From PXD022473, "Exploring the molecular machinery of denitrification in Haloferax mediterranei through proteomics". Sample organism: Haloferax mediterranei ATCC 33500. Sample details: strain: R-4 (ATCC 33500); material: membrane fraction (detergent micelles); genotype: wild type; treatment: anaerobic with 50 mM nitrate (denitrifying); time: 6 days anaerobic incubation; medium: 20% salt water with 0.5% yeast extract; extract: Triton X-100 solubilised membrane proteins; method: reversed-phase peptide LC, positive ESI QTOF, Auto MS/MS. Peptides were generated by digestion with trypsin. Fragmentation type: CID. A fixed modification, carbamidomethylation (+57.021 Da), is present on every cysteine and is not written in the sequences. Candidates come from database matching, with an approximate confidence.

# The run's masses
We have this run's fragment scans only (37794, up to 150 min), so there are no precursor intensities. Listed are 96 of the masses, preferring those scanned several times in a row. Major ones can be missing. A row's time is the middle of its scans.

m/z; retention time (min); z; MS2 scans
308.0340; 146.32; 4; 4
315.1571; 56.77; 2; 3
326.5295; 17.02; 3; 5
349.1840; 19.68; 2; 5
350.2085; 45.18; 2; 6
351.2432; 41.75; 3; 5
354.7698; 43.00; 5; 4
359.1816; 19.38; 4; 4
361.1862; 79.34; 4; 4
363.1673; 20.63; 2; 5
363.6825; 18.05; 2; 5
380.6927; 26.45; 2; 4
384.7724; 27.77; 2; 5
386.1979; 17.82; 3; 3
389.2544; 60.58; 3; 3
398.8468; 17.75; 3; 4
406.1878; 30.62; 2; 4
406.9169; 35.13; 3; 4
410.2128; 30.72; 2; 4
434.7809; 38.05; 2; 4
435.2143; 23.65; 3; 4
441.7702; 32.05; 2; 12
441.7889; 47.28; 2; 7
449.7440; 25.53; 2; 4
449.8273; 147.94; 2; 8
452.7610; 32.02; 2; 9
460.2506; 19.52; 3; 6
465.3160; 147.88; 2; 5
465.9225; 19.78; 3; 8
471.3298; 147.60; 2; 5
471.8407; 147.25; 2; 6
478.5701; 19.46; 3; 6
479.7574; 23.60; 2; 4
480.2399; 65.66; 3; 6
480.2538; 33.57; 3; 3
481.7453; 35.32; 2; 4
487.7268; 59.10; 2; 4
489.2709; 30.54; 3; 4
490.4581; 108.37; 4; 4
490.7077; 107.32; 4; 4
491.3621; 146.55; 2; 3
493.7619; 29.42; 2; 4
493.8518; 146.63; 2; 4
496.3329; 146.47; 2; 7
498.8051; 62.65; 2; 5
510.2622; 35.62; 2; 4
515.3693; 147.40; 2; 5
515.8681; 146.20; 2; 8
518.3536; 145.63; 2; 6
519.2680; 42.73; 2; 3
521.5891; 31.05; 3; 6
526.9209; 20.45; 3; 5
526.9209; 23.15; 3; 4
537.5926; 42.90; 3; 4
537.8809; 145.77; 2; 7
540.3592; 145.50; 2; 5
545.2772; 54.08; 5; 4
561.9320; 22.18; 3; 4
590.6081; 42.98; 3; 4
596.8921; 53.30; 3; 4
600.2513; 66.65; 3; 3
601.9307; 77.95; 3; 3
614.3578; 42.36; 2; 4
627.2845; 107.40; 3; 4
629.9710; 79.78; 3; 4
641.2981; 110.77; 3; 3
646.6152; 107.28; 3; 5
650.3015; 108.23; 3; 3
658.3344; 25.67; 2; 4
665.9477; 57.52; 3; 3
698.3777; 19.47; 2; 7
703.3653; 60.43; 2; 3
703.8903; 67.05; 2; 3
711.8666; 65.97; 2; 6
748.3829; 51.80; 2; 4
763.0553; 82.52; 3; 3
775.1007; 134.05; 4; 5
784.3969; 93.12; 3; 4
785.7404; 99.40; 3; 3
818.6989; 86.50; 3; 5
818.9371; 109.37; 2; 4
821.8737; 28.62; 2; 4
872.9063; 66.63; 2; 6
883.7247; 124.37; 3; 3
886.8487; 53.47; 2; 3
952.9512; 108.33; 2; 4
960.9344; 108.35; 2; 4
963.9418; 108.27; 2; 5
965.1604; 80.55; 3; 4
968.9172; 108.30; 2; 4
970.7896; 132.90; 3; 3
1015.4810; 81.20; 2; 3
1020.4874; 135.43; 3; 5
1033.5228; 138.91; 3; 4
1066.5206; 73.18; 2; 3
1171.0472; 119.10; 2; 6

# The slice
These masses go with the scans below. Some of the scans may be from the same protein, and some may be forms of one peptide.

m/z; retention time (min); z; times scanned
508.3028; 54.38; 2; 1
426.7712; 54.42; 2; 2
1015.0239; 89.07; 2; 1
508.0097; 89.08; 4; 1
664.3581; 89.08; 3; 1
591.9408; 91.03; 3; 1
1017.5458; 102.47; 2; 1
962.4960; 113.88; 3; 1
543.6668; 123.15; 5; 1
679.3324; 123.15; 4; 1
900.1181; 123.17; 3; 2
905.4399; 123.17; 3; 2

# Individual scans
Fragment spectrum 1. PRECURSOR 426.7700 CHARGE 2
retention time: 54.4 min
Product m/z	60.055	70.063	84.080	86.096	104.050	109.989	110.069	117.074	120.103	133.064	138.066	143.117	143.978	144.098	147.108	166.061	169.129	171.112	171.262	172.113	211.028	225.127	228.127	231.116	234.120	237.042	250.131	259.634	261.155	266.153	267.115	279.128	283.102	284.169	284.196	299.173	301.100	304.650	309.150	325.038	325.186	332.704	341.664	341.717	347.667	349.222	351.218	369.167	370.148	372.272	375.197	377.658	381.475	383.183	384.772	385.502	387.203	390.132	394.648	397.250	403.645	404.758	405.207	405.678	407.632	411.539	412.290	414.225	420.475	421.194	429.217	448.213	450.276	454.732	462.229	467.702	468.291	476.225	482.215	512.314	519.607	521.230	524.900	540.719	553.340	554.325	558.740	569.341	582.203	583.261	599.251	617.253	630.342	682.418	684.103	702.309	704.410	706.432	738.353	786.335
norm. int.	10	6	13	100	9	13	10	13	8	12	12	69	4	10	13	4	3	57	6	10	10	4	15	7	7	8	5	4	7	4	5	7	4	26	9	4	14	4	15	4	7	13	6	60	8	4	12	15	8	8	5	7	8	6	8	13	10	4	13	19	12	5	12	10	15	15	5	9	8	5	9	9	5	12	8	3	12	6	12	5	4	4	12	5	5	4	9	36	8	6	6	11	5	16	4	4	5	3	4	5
Likeliest peptide: GILTAIHK (0.98)
From: A-type ATP synthase subunit A (atpA, I3R1D1)
Fragment assignments: immonium K-NH3 = 84.080 | immonium L/I = 86.096 | immonium H = 110.069 | a2 = 143.117 | b2 = 171.112 | b2 iso1 = 172.113 | y2 = 284.169 | b3 = 284.196 | y6++ = 341.717 | y3 = 397.250 | y4 = 468.291 | y5 = 569.341 | y6 = 682.418 | b7 = 706.432

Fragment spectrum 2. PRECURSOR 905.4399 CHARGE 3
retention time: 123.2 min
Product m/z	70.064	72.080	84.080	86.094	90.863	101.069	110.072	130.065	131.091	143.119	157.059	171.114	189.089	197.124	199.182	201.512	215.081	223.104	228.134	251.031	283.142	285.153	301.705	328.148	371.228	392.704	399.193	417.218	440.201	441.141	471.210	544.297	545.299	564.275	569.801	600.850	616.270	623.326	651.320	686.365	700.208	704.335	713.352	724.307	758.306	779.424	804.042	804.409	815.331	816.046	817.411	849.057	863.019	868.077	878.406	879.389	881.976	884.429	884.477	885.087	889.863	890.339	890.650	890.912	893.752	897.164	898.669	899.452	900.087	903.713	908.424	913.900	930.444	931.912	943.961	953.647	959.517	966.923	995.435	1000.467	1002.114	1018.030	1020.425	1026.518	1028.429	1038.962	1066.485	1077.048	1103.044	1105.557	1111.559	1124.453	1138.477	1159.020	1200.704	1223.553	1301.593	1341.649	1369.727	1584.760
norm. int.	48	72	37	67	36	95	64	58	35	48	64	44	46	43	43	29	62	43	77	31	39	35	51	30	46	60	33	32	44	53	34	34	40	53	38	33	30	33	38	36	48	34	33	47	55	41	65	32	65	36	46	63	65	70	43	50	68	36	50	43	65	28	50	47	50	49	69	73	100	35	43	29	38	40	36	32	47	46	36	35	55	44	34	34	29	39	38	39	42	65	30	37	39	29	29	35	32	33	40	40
Likeliest peptide: IGVQEDWGAYIEDLKAEITEQLR with a calcium ion in place of two protons (+37.947 Da); the site is not settled (0.40)
From: A-type ATP synthase subunit A (atpA, I3R1D1), if the peptide is right
Fragment assignments: immonium V = 72.080 | immonium K-NH3 = 84.080 | immonium L/I = 86.094 | a2 = 143.119 | b2 = 171.114 | y4 = 545.299 | y10++ = 600.850 | y13++ = 779.424 | b15++ = 878.406 | precursor-H2O+++ = 899.452 | b16++ = 913.900 | y8 = 959.517 | y17++ = 1018.030 | y19++ = 1159.020 | y10 = 1200.704

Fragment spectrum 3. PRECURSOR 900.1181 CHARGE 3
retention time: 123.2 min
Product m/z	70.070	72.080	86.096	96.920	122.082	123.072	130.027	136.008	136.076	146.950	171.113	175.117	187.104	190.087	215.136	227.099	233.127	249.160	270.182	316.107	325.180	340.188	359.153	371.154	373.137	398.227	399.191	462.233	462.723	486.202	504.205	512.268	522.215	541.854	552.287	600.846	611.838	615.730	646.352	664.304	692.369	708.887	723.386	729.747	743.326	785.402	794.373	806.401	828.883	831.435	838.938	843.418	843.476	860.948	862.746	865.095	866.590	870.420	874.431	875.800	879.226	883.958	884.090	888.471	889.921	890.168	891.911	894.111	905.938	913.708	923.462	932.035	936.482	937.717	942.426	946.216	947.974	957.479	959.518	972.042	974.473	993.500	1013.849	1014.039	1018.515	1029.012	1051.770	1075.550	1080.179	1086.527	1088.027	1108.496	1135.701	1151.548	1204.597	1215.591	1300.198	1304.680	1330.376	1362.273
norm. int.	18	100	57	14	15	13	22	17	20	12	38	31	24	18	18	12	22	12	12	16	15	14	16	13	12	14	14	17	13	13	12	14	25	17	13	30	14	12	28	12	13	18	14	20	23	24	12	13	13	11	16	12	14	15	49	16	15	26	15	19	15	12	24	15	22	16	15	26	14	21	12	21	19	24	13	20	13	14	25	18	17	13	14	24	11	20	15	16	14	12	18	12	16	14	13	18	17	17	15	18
Likeliest peptide: IGVQEDWGAYIEDLKAEITEQLR and a sodium ion in place of a proton (+21.982 Da), position not fixed by the fragments (0.40)
From: A-type ATP synthase subunit A (atpA, I3R1D1), if the peptide is right
Fragment assignments: immonium V = 72.080 | immonium L/I = 86.096 | immonium Y = 136.076 | b2 = 171.113 | y1 = 175.117 | b3 = 270.182 | y10++ = 600.846 | y5 = 646.352 | b6 = 664.304 | y21+++ = 843.418 | y14++ = 860.948 | b15++ = 870.420 | y7 = 888.471 | precursor-H2O+++ = 894.111 | b16++ = 905.938 | y8 = 959.518 | y18++ = 1075.550

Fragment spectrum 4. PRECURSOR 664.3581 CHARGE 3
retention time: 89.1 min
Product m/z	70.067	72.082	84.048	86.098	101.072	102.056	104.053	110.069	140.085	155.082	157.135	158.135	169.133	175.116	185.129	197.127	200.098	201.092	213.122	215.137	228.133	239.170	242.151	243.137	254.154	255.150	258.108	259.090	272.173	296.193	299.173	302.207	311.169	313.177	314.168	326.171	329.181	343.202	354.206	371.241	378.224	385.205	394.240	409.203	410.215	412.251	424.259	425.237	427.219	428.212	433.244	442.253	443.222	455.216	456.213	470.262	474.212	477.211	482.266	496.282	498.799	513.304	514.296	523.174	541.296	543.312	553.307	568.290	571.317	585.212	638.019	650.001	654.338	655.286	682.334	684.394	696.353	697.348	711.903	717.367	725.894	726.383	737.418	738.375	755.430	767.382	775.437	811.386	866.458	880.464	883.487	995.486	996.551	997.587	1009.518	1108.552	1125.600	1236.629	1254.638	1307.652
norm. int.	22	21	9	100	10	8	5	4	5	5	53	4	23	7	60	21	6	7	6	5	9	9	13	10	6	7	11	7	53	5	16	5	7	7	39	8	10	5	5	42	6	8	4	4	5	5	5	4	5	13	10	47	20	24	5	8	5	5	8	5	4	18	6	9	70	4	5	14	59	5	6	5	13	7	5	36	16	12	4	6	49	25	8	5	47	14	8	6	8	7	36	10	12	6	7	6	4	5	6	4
Likeliest peptide: ALEAGVPVEEIQAIEAVPR (0.90)
From: A-type ATP synthase subunit A (atpA, I3R1D1)
Fragment assignments: immonium P = 70.067 | immonium V = 72.082 | immonium L/I = 86.098 | immonium E = 102.056 | a2 = 157.135 | internal VP-CO = 169.133 | y1 = 175.116 | b2 = 185.129 | internal VP = 197.127 | internal AGV = 228.133 | internal IQ = 242.151 | y2-NH3 = 255.150 | internal EAG = 258.108 | internal EE = 259.090 | y2 = 272.173 | internal VPV = 296.193 | b3 = 314.168 | internal PVE = 326.171 | y3 = 371.241 | y7++ = 378.224 | b4 = 385.205 | internal VPVE = 425.237 | y8-H2O++ = 433.244 | y8++ = 442.253 | y9++ = 498.799 | a6 = 513.304 | b6 = 541.296 | y5-H2O = 553.307 | y5 = 571.317 | y6 = 684.394 | internal PVEEIQ = 696.353 | y13++ = 725.894 | b8 = 737.418 | y7 = 755.430 | y14++ = 775.437 | b9 = 866.458 | y8 = 883.487 | b10 = 995.486 | b12 = 1236.629

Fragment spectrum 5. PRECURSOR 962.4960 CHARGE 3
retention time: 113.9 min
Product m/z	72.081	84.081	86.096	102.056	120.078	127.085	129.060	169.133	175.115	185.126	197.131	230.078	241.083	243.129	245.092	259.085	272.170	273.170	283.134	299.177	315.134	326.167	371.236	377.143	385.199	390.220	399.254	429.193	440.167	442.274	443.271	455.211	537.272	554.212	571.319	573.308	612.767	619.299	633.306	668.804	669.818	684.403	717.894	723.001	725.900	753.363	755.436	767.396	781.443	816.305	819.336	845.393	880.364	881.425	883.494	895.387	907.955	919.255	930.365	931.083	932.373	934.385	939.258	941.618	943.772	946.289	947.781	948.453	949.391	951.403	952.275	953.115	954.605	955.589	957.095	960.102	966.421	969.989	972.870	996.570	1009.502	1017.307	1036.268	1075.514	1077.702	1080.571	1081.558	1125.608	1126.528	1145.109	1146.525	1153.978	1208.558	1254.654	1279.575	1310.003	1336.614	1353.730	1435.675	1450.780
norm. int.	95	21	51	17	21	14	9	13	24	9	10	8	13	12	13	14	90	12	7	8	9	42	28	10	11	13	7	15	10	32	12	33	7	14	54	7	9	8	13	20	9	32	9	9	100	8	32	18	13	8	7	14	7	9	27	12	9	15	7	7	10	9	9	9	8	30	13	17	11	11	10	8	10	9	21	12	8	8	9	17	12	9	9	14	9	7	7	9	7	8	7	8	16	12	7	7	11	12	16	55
Against scan 4, the neutral mass is about 894.41 Da heavier. The peaks in common include scan 4's y1, y2, y3, y5, y6, y7, y8 and y13++. Shifted by that mass: that scan's b3 to 1208.558 (b10 here).
Likeliest peptide: FNDEAFK[+43.0058]ALEAGVPVEEIQAIEAVPR (0.85)
From: A-type ATP synthase subunit A (atpA, I3R1D1)
Fragment assignments: immonium V = 72.081 | immonium L/I = 86.096 | immonium E = 102.056 | immonium F = 120.078 | y1 = 175.115 | internal AL = 185.126 | internal ND = 230.078 | b2-NH3 = 245.092 | y2 = 272.170 | internal PVE = 326.167 | y3 = 371.236 | b3 = 377.143 | y4 = 442.274 | internal PVEE = 455.211 | y5 = 571.319 | b12++ = 668.804 | y6 = 684.403 | y13++ = 725.900 | y7 = 755.436 | y8 = 883.494 | b7 = 895.387 | b8-NH3 = 949.391 | b8 = 966.421 | y9 = 996.570 | y10 = 1125.608 | b10 = 1208.558 | y11 = 1254.654 | b11 = 1279.575 | b12 = 1336.614 | y12 = 1353.730 | b13 = 1435.675 | y13 = 1450.780

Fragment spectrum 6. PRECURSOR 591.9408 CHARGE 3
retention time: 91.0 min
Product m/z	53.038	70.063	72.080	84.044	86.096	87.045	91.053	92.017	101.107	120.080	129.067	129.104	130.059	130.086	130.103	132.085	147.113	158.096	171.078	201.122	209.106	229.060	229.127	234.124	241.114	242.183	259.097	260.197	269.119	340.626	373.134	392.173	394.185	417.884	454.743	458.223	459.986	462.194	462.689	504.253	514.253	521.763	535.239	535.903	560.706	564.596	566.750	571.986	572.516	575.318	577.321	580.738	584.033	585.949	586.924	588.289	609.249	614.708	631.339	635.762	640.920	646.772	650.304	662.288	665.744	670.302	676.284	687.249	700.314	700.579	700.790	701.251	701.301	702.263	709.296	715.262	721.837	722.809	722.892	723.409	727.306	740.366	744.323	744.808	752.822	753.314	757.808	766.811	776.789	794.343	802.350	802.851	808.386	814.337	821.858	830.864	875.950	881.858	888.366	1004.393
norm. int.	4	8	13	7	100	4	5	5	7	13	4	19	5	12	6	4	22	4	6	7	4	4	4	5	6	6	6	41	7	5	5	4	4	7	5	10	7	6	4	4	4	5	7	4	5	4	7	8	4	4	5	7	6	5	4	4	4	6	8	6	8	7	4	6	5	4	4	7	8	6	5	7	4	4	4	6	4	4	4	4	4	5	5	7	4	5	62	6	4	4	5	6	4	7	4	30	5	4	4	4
Likeliest peptide: IGVQEDWGAYIEDLK with a calcium ion in place of two protons (+37.947 Da) (unlocalised) (0.40)
From: A-type ATP synthase subunit A (atpA, I3R1D1), if the peptide is right
Fragment assignments: immonium V = 72.080 | immonium E-H2O = 84.044 | immonium L/I = 86.096 | immonium K = 101.107 | y1-H2O = 129.104 | y1-NH3 = 130.086 | y1 = 147.113 | a3 = 242.183 | y2 = 260.197 | y8++ = 454.743 | y13+++ = 535.239 | y12++ = 752.822 | y13++ = 802.350 | y13++ iso1 = 802.851 | y14-H2O++ = 821.858 | y14++ = 830.864

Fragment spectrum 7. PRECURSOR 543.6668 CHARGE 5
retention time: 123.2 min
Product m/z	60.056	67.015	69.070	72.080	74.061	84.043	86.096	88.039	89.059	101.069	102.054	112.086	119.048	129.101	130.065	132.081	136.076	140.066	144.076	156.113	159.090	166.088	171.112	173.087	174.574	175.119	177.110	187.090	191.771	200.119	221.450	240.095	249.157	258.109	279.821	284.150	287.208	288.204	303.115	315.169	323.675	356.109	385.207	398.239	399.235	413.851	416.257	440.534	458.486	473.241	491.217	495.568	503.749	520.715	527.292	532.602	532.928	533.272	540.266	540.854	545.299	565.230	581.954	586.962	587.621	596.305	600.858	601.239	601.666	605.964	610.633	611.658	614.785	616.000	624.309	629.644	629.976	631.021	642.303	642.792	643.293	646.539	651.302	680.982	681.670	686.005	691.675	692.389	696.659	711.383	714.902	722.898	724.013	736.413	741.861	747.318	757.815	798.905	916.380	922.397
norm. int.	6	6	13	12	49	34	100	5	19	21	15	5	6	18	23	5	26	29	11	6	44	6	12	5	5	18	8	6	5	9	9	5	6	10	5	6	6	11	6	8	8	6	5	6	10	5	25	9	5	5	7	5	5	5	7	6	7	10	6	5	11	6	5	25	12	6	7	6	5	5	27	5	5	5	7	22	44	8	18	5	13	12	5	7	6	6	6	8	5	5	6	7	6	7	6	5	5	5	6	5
Likeliest peptide: IGVQEDWGAYIEDLKAEITEQLR and a calcium ion in place of two protons (+37.947 Da), position not fixed by the fragments (0.90)
From: A-type ATP synthase subunit A (atpA, I3R1D1)
Fragment assignments: immonium V = 72.080 | immonium T = 74.061 | immonium E-H2O = 84.043 | immonium L/I = 86.096 | immonium D = 88.039 | immonium Q = 101.069 | immonium E = 102.054 | immonium R-NH3 = 112.086 | immonium Y = 136.076 | immonium W = 159.090 | b2 = 171.112 | y1 = 175.119 | y3-NH3++ = 200.119 | y2 = 288.204 | y5-NH3++ = 315.169 | y5++ = 323.675 | b4 = 398.239 | y3-NH3 = 399.235 | y3 = 416.257 | b5 = 527.292 | y13+++ = 532.602 | precursor-NH3^5 = 540.266 | y4 = 545.299 | y14+++ = 586.962 | y10++ = 600.858 | y15+++ = 610.633 | b6-H2O = 624.309 | y16+++ = 629.644 | y16+++ iso1 = 629.976 | b6 = 642.303 | y17+++ = 691.675 | y12++ = 741.861

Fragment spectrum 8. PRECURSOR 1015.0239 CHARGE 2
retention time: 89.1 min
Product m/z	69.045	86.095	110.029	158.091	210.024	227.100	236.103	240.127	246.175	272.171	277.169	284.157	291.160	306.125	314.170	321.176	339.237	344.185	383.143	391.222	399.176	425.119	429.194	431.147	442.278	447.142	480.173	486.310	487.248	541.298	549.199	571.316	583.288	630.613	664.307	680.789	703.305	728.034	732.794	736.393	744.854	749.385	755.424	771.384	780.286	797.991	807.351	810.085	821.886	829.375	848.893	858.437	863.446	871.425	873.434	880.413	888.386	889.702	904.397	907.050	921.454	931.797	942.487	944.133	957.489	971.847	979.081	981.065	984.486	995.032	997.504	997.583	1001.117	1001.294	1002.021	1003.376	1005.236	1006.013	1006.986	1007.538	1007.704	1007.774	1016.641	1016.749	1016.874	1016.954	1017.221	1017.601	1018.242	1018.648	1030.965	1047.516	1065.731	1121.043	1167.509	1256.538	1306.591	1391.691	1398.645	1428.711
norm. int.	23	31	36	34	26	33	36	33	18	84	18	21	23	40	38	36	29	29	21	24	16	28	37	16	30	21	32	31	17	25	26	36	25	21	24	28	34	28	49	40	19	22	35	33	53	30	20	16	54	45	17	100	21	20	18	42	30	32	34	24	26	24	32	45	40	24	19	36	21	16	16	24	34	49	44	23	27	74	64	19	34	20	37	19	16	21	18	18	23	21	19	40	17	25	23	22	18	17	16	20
Likeliest peptide: ALEAGVPVEEIQAIEAVPR + a calcium ion in place of two protons (+37.947 Da) (site open) (0.25)
From: A-type ATP synthase subunit A (atpA, I3R1D1), if the peptide is right
Fragment assignments: immonium L/I = 86.095 | y1-NH3 = 158.091 | y2 = 272.171 | b3 = 314.170 | y4 = 442.278 | b6 = 541.298 | y5 = 571.316 | y16++ = 858.437 | b9 = 904.397 | precursor-H2O++ = 1006.013 | y12 = 1391.691

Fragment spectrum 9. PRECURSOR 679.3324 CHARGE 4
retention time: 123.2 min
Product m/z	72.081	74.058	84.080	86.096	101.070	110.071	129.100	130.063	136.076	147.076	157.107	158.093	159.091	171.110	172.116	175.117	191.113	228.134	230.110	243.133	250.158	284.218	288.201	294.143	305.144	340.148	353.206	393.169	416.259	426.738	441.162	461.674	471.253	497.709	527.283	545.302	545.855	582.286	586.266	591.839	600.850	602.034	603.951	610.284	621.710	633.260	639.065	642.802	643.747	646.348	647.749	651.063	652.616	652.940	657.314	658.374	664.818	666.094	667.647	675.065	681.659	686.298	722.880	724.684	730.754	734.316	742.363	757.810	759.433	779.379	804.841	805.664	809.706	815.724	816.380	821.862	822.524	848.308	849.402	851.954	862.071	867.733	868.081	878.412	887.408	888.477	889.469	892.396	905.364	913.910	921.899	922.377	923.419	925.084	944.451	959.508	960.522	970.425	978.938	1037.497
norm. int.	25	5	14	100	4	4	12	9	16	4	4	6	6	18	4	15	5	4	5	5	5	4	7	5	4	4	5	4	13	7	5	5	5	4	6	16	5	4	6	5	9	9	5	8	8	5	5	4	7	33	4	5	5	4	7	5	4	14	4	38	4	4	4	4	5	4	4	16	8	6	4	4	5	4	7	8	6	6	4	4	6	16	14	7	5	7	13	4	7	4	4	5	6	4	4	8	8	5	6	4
The same neutral mass as scan 7, at another charge and at about the same time. A modification may sit on another residue here, which would move the fragments between the two sites. The peaks in common include that scan's b2, b5, y1, y2, y3, y4 and y10++.
Likeliest peptide: IGVQEDWGAYIEDLKAEITEQLR + a calcium ion in place of two protons (+37.947 Da) (site open) (0.90)
From: A-type ATP synthase subunit A (atpA, I3R1D1)
Fragment assignments: immonium V = 72.081 | immonium K-NH3 = 84.080 | immonium L/I = 86.096 | immonium Q = 101.070 | immonium Y = 136.076 | y1-H2O = 157.107 | y1-NH3 = 158.093 | immonium W = 159.091 | b2 = 171.110 | y1 = 175.117 | internal VQ = 228.134 | internal IE = 243.133 | y2 = 288.201 | y3 = 416.259 | y8-H2O++ = 471.253 | b5 = 527.283 | y4 = 545.302 | y10-H2O++ = 591.839 | y10++ = 600.850 | y5 = 646.348 | y11++ = 658.374 | precursor-NH3++++ = 675.065 | y12++ = 722.880 | y6 = 759.433 | y20+++ = 815.724 | b7-H2O = 848.308 | y14-H2O++ = 851.954 | y22+++ = 867.733 | y7 = 888.477 | b16++ = 913.910 | y8 = 959.508

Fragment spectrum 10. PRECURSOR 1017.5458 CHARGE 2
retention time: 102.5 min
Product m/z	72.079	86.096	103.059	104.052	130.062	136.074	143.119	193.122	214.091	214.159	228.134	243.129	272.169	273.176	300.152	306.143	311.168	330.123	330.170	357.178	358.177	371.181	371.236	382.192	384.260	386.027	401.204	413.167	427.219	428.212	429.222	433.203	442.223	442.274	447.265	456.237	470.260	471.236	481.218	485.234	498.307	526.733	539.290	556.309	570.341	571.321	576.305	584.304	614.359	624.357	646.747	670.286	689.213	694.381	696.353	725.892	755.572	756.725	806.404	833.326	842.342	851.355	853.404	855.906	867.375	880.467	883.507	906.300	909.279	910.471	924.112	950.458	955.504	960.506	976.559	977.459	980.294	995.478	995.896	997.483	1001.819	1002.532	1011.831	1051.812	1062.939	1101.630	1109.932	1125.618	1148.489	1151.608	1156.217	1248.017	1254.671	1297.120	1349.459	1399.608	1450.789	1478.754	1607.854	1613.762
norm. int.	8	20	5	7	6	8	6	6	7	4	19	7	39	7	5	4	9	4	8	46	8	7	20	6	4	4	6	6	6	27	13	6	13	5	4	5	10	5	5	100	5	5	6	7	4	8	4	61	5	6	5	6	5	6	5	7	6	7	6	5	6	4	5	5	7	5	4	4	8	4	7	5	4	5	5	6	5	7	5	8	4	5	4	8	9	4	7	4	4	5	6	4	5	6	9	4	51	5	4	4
Against scan 4, the neutral mass is about 43.02 Da heavier. Recurring here: scan 4's y2, y3, y5, y8 and y13++.
Likeliest peptide: [+43.0058]-ALEAGVPVEEIQAIEAVPR (0.90)
From: A-type ATP synthase subunit A (atpA, I3R1D1)
Fragment assignments: immonium V = 72.079 | immonium L/I = 86.096 | b2 = 228.134 | y2 = 272.169 | internal EAV = 300.152 | b3 = 357.178 | y3 = 371.236 | b4 = 428.212 | y4 = 442.274 | b5 = 485.234 | a6 = 556.309 | y5 = 571.321 | b6 = 584.304 | internal PVEEIQ = 696.353 | y13++ = 725.892 | y8 = 883.507 | y10 = 1125.618 | b11 = 1151.608 | y11 = 1254.671 | y13 = 1450.789

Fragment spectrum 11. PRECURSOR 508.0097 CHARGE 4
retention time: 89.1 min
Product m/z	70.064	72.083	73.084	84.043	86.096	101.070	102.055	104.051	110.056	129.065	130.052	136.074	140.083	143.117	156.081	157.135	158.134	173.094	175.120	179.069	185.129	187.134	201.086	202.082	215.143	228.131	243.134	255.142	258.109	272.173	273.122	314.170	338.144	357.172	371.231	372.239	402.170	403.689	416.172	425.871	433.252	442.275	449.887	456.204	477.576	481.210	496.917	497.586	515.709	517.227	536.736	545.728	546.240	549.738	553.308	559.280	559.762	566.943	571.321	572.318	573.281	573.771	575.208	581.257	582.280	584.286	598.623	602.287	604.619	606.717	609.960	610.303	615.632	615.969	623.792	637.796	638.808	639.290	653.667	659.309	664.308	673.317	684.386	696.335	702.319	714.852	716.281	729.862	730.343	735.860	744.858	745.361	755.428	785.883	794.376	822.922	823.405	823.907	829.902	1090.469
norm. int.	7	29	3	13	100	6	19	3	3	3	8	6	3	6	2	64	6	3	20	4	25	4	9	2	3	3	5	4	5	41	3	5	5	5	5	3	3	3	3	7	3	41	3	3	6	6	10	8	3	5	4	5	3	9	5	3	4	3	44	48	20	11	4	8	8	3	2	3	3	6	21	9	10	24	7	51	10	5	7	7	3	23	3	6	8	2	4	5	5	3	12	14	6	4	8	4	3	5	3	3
Compared with scan 4, this peptide measures about 37.96 Da heavier. Shared peaks include that scan's b2, b3, y1, y2, y5 and y7. Moved by the same mass, divided by the ion's charge: that scan's y13++ to 744.858.
Likeliest peptide: ALEAGVPVEEIQAIEAVPR with a calcium ion in place of two protons (+37.947 Da) (unlocalised) (0.90)
From: A-type ATP synthase subunit A (atpA, I3R1D1)
Fragment assignments: immonium P = 70.064 | immonium V = 72.083 | immonium E-H2O = 84.043 | immonium L/I = 86.096 | immonium Q = 101.070 | immonium E = 102.055 | internal AG = 129.065 | a2 = 157.135 | internal EA-CO = 173.094 | y1 = 175.120 | b2 = 185.129 | internal EA = 201.086 | internal LE = 243.134 | y2-NH3 = 255.142 | internal EAG = 258.109 | y2 = 272.173 | b3 = 314.170 | y8-H2O++ = 433.252 | y4 = 442.275 | y5-H2O = 553.308 | y5 = 571.321 | y11-H2O++ = 637.796 | y12++ = 696.335 | y13-H2O++ = 735.860 | y13++ = 744.858 | y13++ iso1 = 745.361 | y7 = 755.428 | y14-NH3++ = 785.883 | y15++ = 822.922

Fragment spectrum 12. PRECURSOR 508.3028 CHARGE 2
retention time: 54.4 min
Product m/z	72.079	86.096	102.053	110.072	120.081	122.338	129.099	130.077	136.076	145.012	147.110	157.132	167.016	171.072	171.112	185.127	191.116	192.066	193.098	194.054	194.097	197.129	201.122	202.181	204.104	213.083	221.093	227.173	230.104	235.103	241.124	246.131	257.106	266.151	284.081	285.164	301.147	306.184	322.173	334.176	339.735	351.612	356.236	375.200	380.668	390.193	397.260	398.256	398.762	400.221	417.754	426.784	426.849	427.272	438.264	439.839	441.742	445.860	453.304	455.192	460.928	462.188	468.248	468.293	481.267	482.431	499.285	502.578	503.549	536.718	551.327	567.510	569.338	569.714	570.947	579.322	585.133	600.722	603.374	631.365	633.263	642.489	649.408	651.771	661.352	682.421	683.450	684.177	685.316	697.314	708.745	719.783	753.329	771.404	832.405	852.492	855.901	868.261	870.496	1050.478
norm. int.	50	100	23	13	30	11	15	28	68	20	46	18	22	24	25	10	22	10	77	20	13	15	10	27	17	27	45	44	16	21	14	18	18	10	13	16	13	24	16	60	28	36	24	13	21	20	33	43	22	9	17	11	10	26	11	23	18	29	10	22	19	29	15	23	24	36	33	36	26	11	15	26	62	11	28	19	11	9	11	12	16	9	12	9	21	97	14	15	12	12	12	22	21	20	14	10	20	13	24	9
Against scan 1, the neutral mass is about 163.07 Da heavier. Shared peaks include that scan's y3, y4, y5 and y6. Moved by the same mass: that scan's b2 to 334.176 (b3 here).
Likeliest peptide: YGILTAIHK (0.98)
From: A-type ATP synthase subunit A (atpA, I3R1D1)
Fragment assignments: immonium L/I = 86.096 | immonium H = 110.072 | immonium Y = 136.076 | a2 = 193.098 | b2 = 221.093 | a3 = 306.184 | b3 = 334.176 | y3 = 397.260 | y7++ = 398.256 | y4 = 468.293 | y5-H2O = 551.327 | y5 = 569.338 | y6 = 682.421

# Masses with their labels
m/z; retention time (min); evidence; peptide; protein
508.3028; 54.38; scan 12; YGILTAIHK; atpA
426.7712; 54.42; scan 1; GILTAIHK; atpA
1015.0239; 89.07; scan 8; ALEAGVPVEEIQAIEAVPR, carrying a calcium ion in place of two protons (+37.947 Da) at an undetermined site (only a guess); atpA, if the peptide is right
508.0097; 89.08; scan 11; ALEAGVPVEEIQAIEAVPR, carrying a calcium ion in place of two protons (+37.947 Da) at an undetermined site; atpA
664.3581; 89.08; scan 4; ALEAGVPVEEIQAIEAVPR; atpA
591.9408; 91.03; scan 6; IGVQEDWGAYIEDLK with a calcium ion in place of two protons (+37.947 Da); the site is not settled (only a guess); atpA, if the peptide is right
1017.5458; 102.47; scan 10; [+43.0058]-ALEAGVPVEEIQAIEAVPR; atpA
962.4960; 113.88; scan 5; FNDEAFK[+43.0058]ALEAGVPVEEIQAIEAVPR; atpA
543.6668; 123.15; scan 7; IGVQEDWGAYIEDLKAEITEQLR + a calcium ion in place of two protons (+37.947 Da) (site open); atpA
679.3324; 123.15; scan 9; IGVQEDWGAYIEDLKAEITEQLR plus a calcium ion in place of two protons (+37.947 Da), site not determined; atpA
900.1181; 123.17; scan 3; IGVQEDWGAYIEDLKAEITEQLR plus a sodium ion in place of a proton (+21.982 Da), site not determined (only a guess); atpA, if the peptide is right
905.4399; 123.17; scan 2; IGVQEDWGAYIEDLKAEITEQLR and a calcium ion in place of two protons (+37.947 Da), position not fixed by the fragments (only a guess); atpA, if the peptide is right

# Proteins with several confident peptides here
- Scans 1, 4, 5, 7, 9, 10, 11 and 12: 5 peptides of A-type ATP synthase subunit A (atpA, I3R1D1). These scans cover residues 523-557 and 561-583 of its 586 residues. Scans 2, 3, 6 and 8 may belong here too.